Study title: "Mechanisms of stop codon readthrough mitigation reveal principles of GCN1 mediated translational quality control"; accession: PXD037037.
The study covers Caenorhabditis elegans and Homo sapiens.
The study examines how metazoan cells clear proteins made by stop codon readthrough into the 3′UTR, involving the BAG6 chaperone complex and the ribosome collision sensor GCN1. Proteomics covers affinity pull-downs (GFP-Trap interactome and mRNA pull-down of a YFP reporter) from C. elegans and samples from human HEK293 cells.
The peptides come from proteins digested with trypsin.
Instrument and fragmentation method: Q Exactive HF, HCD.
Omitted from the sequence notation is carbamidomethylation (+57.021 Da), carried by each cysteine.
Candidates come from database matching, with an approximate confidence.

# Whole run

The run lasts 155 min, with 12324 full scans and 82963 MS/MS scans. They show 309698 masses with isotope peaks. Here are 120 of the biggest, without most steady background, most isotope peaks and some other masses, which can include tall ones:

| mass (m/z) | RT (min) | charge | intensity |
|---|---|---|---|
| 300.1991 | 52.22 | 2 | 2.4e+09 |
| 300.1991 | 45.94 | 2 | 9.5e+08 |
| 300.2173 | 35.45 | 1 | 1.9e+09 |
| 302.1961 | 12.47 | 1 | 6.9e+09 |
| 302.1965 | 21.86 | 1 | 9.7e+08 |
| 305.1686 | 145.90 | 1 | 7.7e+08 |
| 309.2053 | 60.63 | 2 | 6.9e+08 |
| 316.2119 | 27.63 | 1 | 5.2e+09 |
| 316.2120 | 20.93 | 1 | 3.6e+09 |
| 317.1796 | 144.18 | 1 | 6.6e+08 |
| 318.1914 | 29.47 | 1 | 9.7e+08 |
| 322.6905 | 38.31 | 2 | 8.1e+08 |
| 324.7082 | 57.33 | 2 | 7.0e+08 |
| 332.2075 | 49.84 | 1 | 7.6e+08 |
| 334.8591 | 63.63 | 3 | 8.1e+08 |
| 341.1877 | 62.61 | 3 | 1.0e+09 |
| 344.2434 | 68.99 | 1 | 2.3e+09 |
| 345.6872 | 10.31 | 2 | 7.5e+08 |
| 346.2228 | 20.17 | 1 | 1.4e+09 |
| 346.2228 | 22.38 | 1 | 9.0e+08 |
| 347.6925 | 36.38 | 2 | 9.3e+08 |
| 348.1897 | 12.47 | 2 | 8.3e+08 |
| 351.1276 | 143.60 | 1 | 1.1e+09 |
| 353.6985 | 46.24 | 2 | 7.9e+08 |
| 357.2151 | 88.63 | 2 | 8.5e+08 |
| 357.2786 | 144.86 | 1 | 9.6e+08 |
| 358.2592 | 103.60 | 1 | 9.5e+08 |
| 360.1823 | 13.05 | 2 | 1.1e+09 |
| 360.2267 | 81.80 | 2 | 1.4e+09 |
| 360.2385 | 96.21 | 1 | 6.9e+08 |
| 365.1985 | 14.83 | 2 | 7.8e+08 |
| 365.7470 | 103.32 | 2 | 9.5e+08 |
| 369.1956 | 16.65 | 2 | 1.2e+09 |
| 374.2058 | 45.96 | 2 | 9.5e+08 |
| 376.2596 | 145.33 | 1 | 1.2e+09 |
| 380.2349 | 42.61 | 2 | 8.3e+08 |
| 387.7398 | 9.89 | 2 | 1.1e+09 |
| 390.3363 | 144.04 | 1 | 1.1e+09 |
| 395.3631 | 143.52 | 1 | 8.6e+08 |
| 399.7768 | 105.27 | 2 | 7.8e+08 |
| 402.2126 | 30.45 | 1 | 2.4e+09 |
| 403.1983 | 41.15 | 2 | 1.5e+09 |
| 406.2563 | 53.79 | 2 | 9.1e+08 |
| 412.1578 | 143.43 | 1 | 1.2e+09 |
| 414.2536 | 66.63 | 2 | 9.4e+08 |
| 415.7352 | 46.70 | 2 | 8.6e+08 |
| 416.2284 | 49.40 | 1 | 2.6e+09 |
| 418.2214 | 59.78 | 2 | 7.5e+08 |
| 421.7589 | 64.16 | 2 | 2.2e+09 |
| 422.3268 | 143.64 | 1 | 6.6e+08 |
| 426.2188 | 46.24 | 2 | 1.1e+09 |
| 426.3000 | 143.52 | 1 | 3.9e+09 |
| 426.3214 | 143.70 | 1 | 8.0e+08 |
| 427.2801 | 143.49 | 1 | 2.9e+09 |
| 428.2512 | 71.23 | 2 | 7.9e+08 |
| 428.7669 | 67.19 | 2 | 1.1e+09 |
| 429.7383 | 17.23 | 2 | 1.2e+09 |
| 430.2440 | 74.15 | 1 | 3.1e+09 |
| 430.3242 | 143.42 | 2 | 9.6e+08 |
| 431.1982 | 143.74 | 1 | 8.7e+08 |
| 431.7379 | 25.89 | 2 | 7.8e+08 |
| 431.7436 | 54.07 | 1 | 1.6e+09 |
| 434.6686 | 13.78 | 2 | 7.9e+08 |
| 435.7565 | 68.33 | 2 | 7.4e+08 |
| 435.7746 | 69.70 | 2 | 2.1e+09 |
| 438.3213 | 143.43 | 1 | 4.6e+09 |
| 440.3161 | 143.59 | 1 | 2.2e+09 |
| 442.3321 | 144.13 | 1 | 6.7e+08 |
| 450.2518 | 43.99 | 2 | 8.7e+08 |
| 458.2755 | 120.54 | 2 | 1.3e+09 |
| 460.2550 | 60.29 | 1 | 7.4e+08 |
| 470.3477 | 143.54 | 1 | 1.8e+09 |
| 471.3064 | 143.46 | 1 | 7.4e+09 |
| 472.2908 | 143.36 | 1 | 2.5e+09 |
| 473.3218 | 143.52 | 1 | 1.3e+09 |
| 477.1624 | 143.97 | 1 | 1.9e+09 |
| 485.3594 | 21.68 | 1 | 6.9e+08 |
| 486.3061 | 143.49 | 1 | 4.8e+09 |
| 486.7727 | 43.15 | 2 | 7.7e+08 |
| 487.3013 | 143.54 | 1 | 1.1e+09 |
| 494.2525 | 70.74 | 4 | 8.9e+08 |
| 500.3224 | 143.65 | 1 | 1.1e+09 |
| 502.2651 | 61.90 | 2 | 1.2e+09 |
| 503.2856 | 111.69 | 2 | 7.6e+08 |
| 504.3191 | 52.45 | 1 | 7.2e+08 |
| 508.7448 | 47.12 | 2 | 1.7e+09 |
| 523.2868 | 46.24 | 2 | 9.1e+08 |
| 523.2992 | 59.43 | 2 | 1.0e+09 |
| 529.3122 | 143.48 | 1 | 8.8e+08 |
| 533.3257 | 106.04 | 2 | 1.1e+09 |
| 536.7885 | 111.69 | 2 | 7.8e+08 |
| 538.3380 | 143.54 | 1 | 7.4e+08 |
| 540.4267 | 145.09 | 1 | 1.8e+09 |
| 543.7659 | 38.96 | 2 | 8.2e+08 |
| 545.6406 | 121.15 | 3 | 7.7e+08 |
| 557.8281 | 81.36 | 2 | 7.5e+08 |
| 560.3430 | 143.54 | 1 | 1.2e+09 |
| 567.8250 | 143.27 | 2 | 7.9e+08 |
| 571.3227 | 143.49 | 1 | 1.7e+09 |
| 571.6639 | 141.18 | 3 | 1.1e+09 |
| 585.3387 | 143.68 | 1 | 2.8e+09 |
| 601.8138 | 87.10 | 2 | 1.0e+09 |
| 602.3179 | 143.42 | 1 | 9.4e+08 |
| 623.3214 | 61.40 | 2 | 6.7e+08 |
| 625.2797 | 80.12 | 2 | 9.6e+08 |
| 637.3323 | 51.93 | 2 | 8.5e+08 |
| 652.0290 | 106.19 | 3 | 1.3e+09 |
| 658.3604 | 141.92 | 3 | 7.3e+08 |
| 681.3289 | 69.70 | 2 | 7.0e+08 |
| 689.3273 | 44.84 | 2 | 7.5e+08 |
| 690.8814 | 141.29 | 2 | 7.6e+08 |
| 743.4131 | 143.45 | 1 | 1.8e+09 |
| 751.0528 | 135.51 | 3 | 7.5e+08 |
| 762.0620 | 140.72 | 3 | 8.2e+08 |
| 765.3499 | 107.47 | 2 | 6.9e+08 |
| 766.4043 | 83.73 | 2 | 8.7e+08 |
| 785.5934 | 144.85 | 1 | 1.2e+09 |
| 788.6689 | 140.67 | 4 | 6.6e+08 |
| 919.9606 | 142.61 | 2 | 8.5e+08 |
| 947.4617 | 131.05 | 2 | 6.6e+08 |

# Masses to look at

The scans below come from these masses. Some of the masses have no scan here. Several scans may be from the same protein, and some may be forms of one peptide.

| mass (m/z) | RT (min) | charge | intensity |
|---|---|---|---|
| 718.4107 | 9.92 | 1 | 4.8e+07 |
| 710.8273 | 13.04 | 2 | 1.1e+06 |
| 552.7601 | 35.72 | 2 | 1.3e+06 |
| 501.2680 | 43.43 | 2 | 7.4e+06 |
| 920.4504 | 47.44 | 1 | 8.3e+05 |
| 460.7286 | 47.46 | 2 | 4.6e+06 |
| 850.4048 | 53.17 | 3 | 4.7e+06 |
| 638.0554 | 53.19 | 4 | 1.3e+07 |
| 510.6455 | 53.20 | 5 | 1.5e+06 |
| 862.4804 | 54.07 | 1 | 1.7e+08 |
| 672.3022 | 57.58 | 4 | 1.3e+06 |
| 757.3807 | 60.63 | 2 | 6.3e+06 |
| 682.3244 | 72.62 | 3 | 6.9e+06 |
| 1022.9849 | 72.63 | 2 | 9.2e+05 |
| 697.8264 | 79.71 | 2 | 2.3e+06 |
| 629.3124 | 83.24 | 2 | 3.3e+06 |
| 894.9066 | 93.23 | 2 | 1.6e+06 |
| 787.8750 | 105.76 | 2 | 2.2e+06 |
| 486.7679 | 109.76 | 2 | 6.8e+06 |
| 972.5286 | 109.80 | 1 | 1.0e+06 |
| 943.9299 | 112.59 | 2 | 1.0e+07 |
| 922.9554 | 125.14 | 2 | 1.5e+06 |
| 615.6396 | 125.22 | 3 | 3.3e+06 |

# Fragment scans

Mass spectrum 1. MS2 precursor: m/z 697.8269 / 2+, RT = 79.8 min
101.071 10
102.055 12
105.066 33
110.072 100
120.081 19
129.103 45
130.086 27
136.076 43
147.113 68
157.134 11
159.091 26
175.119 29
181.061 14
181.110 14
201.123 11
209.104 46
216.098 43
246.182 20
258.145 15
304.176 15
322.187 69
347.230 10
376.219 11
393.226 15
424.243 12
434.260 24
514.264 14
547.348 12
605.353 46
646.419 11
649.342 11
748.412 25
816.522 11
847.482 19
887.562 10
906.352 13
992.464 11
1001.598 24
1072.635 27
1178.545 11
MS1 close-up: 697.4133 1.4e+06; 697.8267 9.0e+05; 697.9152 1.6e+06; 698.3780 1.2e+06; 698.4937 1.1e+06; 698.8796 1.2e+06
Putative peptide: SQWSDYLHTEK with an M+1 precursor [likely, 75%]
Assigned peaks: 147.113 is y1, 514.264 is y4, 992.464 is y8, 1178.545 is y9, 216.098 is b2, 129.103 is y1-H2O, 130.086 is y1-NH3, 258.145 is y2-H2O, 101.071 is imm(Q), 102.055 is imm(E), 110.072 is imm(H), 136.076 is imm(Y), 159.091 is imm(W)

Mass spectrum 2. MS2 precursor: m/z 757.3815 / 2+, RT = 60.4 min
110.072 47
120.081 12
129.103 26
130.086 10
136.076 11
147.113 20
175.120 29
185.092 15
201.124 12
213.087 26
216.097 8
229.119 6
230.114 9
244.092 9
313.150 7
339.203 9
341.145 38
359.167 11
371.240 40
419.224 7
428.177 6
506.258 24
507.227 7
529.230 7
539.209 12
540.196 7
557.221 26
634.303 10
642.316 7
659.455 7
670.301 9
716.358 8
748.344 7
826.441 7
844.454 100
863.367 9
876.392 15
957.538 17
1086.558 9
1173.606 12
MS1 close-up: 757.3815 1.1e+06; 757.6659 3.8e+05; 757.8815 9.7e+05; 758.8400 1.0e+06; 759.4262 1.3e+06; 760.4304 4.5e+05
Putative peptide: PDQSEIPLQSGTNK [near certain, 99%]
Assigned peaks: 147.113 is y1, 419.224 is y4, 506.258 is y5, 634.303 is y6, 844.454 is y8, 957.538 is y9, 1086.558 is y10, 1173.606 is y11, 213.087 is b2, 341.145 is b3, 428.177 is b4, 557.221 is b5, 670.301 is b6, 129.103 is y1-H2O, 130.086 is y1-NH3, 826.441 is y8-H2O, 539.209 is b5-H2O, 540.196 is b5-NH3, 185.092 is a2, 313.150 is a3, 216.097 is int(QS), 244.092 is int(DQ), 339.203 is int(PLQ)

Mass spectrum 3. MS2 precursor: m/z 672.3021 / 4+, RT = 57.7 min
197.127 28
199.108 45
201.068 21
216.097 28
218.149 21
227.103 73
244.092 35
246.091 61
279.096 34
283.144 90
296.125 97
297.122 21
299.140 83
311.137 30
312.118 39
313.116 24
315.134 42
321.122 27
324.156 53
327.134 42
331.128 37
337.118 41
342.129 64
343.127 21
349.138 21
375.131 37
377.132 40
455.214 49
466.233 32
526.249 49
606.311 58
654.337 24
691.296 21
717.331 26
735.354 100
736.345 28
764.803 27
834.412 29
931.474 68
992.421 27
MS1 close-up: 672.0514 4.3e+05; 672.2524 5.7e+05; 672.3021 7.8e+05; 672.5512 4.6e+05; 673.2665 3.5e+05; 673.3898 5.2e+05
Putative peptide: MNEYGTSGEHEHGVPEPVEGTETAK with an M+1 precursor [very likely, 90%]
Assigned peaks: 218.149 is y2, 606.311 is y6, 735.354 is y7, 834.412 is y8, 931.474 is y9, 466.233 is y9(2+), 246.091 is b2, 375.131 is b3, 764.803 is b14(2+), 717.331 is y7-H2O, 324.156 is int(PEP), 455.214 is int(EPVE)

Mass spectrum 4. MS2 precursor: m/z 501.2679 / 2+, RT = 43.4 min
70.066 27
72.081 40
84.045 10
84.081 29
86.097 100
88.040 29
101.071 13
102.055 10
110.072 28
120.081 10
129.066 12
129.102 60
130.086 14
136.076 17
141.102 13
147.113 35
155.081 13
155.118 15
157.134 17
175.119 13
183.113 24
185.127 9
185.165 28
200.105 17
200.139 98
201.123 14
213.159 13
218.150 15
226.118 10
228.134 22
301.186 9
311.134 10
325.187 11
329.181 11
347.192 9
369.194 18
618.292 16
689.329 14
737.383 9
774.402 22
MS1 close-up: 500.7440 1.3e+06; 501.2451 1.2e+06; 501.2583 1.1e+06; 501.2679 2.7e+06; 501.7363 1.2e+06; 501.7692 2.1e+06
Putative peptide: NIEQAVEAK [near certain, 98%]
Assigned peaks: 147.113 is y1, 218.150 is y2, 347.192 is y3, 774.402 is y7, 228.134 is b2, 129.102 is y1-H2O, 130.086 is y1-NH3, 201.123 is y2-NH3, 200.139 is a2, 329.181 is a3, 200.105 is int(QA), 72.081 is imm(V), 84.045 is imm(E-H2O), 84.081 is imm(K-NH3), 86.097 is imm(L/I), 101.071 is imm(Q), 102.055 is imm(E)

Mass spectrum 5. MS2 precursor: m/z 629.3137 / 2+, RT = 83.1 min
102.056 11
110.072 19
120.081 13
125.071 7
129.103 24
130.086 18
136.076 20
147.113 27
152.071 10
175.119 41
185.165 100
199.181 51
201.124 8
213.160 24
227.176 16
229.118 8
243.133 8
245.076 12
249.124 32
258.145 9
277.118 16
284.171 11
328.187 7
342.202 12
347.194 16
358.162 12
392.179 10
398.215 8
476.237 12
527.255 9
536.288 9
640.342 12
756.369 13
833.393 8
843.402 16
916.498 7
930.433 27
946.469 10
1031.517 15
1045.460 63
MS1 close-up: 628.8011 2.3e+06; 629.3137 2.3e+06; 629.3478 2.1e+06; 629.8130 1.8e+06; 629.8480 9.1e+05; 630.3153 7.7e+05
Putative peptide: LVDSSGYFVDR [near certain, 99%]
Assigned peaks: 175.119 is y1, 536.288 is y4, 756.369 is y6, 843.402 is y7, 930.433 is y8, 1045.460 is y9, 213.160 is b2, 328.187 is b3, 185.165 is a2, 120.081 is imm(F), 136.076 is imm(Y)
Probable second peptide in the scan: IIDYLIENHK, 2+, precursor 629.35. Ions: 147.113 is y1, 227.176 is b2, 284.171 is y2, 342.202 is b3, 398.215 is y3, 527.255 is y4, 640.342 is y5, 1031.517 is y8

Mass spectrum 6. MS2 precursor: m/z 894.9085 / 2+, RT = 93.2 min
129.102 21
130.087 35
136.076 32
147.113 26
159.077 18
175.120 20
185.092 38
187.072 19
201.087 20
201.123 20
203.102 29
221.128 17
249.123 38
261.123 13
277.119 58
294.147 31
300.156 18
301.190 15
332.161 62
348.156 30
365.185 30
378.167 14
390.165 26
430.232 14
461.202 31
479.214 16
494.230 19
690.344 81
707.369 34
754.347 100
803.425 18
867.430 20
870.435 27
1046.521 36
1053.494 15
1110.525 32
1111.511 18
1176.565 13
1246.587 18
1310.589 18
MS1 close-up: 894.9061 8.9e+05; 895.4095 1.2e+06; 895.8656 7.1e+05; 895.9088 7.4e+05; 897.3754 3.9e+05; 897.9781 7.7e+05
Putative peptide: TTFEAEGGELPYEAM[Oxidation]K [near certain, 99%]
Assigned peaks: 147.113 is y1, 294.147 is y2, 365.185 is y3, 494.230 is y4, 754.347 is y6, 867.430 is y7, 1053.494 is y9, 1110.525 is y10, 1310.589 is y12, 203.102 is b2, 479.214 is b4, 129.102 is y1-H2O, 130.087 is y1-NH3, 277.119 is y2-NH3, 301.190 is y3-CH4SO, 348.156 is y3-NH3, 430.232 is y4-CH4SO, 690.344 is y6-CH4SO, 803.425 is y7-CH4SO, 1046.521 is y10-CH4SO, 1246.587 is y12-CH4SO, 185.092 is b2-H2O, 332.161 is b3-H2O, 461.202 is b4-H2O, 159.077 is int(EG-CO), 187.072 is int(EG), 201.087 is int(EA), 221.128 is int(TF-CO), 249.123 is int(TF), 261.123 is int(PY), 300.156 is int(GEL), 378.167 is int(TFE), 390.165 is int(PYE), 136.076 is imm(Y)

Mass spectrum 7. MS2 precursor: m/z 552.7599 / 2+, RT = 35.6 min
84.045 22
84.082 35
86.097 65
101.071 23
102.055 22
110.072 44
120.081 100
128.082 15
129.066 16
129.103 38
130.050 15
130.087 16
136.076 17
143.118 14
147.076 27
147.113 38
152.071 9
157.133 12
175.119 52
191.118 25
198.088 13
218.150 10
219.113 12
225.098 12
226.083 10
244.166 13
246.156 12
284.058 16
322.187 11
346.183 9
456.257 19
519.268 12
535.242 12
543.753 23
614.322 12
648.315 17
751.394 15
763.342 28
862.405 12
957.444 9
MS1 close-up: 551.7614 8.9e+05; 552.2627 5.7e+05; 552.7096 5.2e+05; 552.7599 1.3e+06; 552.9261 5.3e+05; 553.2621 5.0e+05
Putative peptide: QNVDECIAR [near certain, 99%]
Assigned peaks: 175.119 is y1, 246.156 is y2, 519.268 is y4, 648.315 is y5, 763.342 is y6, 862.405 is y7, 225.098 is b2-H2O, 226.083 is b2-NH3, 101.071 is a1, 543.753 is precursor-H2O(2+), 84.045 is imm(E-H2O), 86.097 is imm(L/I), 102.055 is imm(E)

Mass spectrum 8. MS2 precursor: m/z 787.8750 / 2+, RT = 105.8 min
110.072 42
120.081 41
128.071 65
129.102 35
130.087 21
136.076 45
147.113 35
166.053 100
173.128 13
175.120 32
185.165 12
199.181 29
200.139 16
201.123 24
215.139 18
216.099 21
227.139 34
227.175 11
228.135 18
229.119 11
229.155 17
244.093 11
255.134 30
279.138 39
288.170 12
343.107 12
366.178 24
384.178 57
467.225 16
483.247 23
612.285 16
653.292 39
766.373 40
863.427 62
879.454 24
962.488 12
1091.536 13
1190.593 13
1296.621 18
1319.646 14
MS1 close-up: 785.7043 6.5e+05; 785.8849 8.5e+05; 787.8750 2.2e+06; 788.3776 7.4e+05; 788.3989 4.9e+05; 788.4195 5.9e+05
Putative peptide: DIHTGEILSQSDLM[Oxidation] [near certain, 99%]
Assigned peaks: 166.053 is y1, 279.138 is y2, 229.119 is b2, 366.178 is b3, 467.225 is b4, 653.292 is b6, 766.373 is b7, 879.454 is b8, 1296.621 is b12, 215.139 is y2-CH4SO, 201.123 is a2, 110.072 is imm(H)

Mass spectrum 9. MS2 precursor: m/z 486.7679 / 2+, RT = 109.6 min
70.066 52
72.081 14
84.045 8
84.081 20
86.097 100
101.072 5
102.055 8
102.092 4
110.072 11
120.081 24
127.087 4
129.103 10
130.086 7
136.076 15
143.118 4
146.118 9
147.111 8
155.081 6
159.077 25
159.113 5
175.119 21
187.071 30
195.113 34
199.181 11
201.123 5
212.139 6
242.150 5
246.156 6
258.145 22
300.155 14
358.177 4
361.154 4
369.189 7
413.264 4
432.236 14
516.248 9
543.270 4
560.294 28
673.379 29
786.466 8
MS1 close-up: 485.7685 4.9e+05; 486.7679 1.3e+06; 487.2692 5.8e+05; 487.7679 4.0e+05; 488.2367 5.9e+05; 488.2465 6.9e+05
Putative peptide: DALLQWAR [near certain, 99%]
Assigned peaks: 175.119 is y1, 246.156 is y2, 432.236 is y3, 560.294 is y4, 673.379 is y5, 786.466 is y6, 187.071 is b2, 300.155 is b3, 543.270 is y4-NH3, 159.077 is a2, 242.150 is int(LQ), 84.045 is imm(Q-NH3), 86.097 is imm(L/I), 101.072 is imm(Q)

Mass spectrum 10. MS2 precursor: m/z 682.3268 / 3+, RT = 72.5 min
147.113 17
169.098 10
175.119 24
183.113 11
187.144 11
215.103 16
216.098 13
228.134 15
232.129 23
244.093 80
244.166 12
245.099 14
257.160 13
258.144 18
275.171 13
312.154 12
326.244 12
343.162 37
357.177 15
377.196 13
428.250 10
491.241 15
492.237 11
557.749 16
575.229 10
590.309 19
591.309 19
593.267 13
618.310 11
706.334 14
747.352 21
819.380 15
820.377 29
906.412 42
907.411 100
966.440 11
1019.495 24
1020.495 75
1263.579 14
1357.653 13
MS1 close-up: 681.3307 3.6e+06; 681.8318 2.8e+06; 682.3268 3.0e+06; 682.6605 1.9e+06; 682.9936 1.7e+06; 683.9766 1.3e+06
Putative peptide: INEGHHPDVDAIEDEVQK [near certain, 99%]
Assigned peaks: 147.113 is y1, 275.171 is y2, 618.310 is y5, 747.352 is y6, 1357.653 is y12, 966.440 is y17(2+), 228.134 is b2, 357.177 is b3, 557.749 is b10(2+), 593.267 is b11(2+), 257.160 is y2-H2O, 258.144 is y2-NH3

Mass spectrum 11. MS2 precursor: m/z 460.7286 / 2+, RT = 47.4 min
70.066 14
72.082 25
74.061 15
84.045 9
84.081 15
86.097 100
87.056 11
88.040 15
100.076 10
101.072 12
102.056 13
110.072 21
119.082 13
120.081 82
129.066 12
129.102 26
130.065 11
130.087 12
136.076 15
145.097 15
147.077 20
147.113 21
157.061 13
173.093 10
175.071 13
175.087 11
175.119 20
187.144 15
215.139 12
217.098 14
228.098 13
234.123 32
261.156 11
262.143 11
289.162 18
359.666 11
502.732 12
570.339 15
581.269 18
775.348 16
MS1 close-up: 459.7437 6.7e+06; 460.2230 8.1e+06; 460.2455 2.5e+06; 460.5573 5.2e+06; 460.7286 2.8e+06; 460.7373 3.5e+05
Putative peptide: SSAIDWNK [very likely, 90%]
Assigned peaks: 147.113 is y1, 261.156 is y2, 175.071 is b2, 129.102 is y1-H2O, 130.087 is y1-NH3, 157.061 is b2-H2O, 228.098 is b3-H2O, 147.077 is a2, 84.081 is imm(K-NH3), 86.097 is imm(L/I), 87.056 is imm(N), 88.040 is imm(D)

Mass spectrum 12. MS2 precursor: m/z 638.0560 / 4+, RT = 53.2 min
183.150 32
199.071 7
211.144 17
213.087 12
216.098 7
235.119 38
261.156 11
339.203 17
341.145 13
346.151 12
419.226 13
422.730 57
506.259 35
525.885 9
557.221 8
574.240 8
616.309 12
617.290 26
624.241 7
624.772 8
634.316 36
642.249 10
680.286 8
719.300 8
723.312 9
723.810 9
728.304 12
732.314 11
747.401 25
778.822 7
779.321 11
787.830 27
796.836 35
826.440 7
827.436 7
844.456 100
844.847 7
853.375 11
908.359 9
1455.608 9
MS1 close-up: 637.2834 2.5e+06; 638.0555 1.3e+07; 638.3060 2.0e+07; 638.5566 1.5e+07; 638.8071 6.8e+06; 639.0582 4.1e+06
Compared with scan 2, this peptide measures about 1035.45 Da heavier. Shared peaks include that scan's y4, y5, y6 and y8.
Putative peptide: HPEYDHEKPDQSEIPLQSGTNK [near certain, 99%]
Assigned peaks: 261.156 is y2, 419.226 is y4, 506.259 is y5, 634.316 is y6, 747.401 is y7, 844.456 is y8, 422.730 is y8(2+), 235.119 is b2, 642.249 is b5, 779.321 is b6, 908.359 is b7, 346.151 is b8(3+), 624.772 is b10(2+), 732.314 is b12(2+), 796.836 is b13(2+), 853.375 is b14(2+), 616.309 is y6-H2O, 617.290 is y6-NH3, 826.440 is y8-H2O, 827.436 is y8-NH3, 624.241 is b5-H2O, 680.286 is b11-NH3(2+), 723.312 is b12-H2O(2+), 723.810 is b12-NH3(2+), 787.830 is b13-H2O(2+), 183.150 is int(IP-CO), 211.144 is int(IP), 213.087 is int(PD), 216.098 is int(QS), 339.203 is int(PLQ), 341.145 is int(PDQ), 557.221 is int(PDQSE)

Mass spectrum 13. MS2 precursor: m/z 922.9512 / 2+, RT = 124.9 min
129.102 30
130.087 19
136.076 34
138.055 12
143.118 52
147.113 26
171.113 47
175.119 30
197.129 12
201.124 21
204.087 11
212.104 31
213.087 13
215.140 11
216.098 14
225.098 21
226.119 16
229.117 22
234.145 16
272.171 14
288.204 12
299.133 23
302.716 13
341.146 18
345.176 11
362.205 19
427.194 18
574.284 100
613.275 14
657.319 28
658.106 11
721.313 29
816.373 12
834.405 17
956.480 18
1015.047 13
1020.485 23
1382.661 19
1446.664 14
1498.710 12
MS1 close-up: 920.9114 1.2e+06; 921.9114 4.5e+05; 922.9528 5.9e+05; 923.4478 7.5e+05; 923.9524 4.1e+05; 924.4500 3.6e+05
Putative peptide: GLLDPNSQWIM[Oxidation]PDQSK [near certain, 99%]
Assigned peaks: 147.113 is y1, 234.145 is y2, 362.205 is y3, 574.284 is y5, 721.313 is y6, 834.405 is y7, 1020.485 is y8, 1446.664 is y12, 171.113 is b2, 129.102 is y1-H2O, 130.087 is y1-NH3, 345.176 is y3-NH3, 657.319 is y6-CH4SO, 956.480 is y8-CH4SO, 143.118 is a2, 201.124 is int(LD-CO), 212.104 is int(PN), 213.087 is int(DP), 216.098 is int(SQ), 229.117 is int(LD), 341.146 is int(PDQ), 427.194 is int(PNSQ), 613.275 is int(PNSQW)

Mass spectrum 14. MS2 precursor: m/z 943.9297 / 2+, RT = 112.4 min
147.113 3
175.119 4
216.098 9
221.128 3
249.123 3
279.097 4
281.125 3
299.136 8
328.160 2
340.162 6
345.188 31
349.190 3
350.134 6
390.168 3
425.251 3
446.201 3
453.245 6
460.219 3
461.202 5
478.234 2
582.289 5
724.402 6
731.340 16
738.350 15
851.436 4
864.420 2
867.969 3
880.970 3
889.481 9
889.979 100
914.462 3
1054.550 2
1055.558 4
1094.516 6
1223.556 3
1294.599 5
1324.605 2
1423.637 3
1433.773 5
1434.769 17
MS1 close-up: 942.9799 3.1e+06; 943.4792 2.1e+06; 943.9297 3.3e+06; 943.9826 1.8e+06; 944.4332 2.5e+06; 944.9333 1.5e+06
Putative peptide: NTTFEAEGGELPYEAMK [near certain, 99%]
Assigned peaks: 147.113 is y1, 349.190 is y3, 478.234 is y4, 738.350 is y6, 851.436 is y7, 1094.516 is y10, 1223.556 is y11, 1294.599 is y12, 1423.637 is y13, 216.098 is b2, 460.219 is y4-H2O, 461.202 is y4-NH3, 299.136 is b3-H2O, 446.201 is b4-H2O, 390.168 is int(PYE)

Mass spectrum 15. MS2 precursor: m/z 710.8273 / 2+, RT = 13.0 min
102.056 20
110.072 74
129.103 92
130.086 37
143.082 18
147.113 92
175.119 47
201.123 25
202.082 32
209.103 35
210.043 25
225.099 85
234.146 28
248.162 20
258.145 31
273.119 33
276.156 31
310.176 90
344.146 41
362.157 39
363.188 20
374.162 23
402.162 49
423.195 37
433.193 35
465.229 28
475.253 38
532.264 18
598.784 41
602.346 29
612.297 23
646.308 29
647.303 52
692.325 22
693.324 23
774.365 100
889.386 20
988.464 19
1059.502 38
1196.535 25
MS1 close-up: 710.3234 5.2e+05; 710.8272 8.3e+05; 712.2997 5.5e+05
Putative peptide: SHHAVDPSDAQEK [near certain, 99%]
Assigned peaks: 147.113 is y1, 276.156 is y2, 475.253 is y4, 774.365 is y7, 889.386 is y8, 988.464 is y9, 1059.502 is y10, 598.784 is y11(2+), 225.099 is b2, 362.157 is b3, 433.193 is b4, 532.264 is b5, 129.103 is y1-H2O, 130.086 is y1-NH3, 258.145 is y2-H2O, 344.146 is b3-H2O, 209.103 is int(HA), 402.162 is int(SDAQ), 102.056 is imm(E), 110.072 is imm(H)

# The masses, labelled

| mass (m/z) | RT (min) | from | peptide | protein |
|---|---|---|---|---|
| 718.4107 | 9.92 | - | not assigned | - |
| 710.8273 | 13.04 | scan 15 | SHHAVDPSDAQEK | VAB-10A protein (G5EEC3) |
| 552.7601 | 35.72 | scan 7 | QNVDECIAR | VAB-10A protein (G5EEC3) |
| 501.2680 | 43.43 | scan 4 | NIEQAVEAK | VAB-10A protein (G5EEC3) |
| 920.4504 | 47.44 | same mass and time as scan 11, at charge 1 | SSAIDWNK | VAB-10A protein (G5EEC3) |
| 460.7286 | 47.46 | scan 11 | SSAIDWNK | VAB-10A protein (G5EEC3) |
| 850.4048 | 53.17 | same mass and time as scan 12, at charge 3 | HPEYDHEKPDQSEIPLQSGTNK | unc-87 |
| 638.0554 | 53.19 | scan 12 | HPEYDHEKPDQSEIPLQSGTNK | unc-87 |
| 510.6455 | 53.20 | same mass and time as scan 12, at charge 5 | HPEYDHEKPDQSEIPLQSGTNK | unc-87 |
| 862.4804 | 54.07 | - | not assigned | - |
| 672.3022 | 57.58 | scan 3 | MNEYGTSGEHEHGVPEPVEGTETAK with an M+1 precursor | C36B7.6 |
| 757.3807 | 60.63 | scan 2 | PDQSEIPLQSGTNK | unc-87 |
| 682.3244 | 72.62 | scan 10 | INEGHHPDVDAIEDEVQK | VAB-10A protein (G5EEC3) |
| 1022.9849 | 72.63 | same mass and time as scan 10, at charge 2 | INEGHHPDVDAIEDEVQK | VAB-10A protein (G5EEC3) |
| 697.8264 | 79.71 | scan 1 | SQWSDYLHTEK with an M+1 precursor (uncertain) | C36B7.6, if the peptide is right |
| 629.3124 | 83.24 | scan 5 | LVDSSGYFVDR | VAB-10A protein (G5EEC3) |
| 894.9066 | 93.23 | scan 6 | TTFEAEGGELPYEAM[Oxidation]K | unc-87 |
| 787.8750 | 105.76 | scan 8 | DIHTGEILSQSDLM[Oxidation] | VAB-10A protein (G5EEC3) |
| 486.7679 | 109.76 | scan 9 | DALLQWAR | VAB-10A protein (G5EEC3) |
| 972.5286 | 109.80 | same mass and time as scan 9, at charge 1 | DALLQWAR | VAB-10A protein (G5EEC3) |
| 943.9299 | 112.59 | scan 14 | NTTFEAEGGELPYEAMK | unc-87 |
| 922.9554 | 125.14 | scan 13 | GLLDPNSQWIM[Oxidation]PDQSK | VAB-10A protein (G5EEC3) |
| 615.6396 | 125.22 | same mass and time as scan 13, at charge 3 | GLLDPNSQWIM[Oxidation]PDQSK | VAB-10A protein (G5EEC3) |

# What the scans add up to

- Scans 2, 6, 12 and 14: 4 peptides of Protein unc-87 (unc-87, P37806). These scans cover residues 371-392 and 495-511 of its 565 residues.
- Scans 4, 5, 7, 8, 9, 10, 11, 13 and 15: 9 peptides of VAB-10A protein (G5EEC3). These scans cover residues 8-20, 183-190, 223-230, 585-593, 1174-1191, 1631-1644, 1829-1839, 2111-2126 and 2274-2282 of its 3436 residues.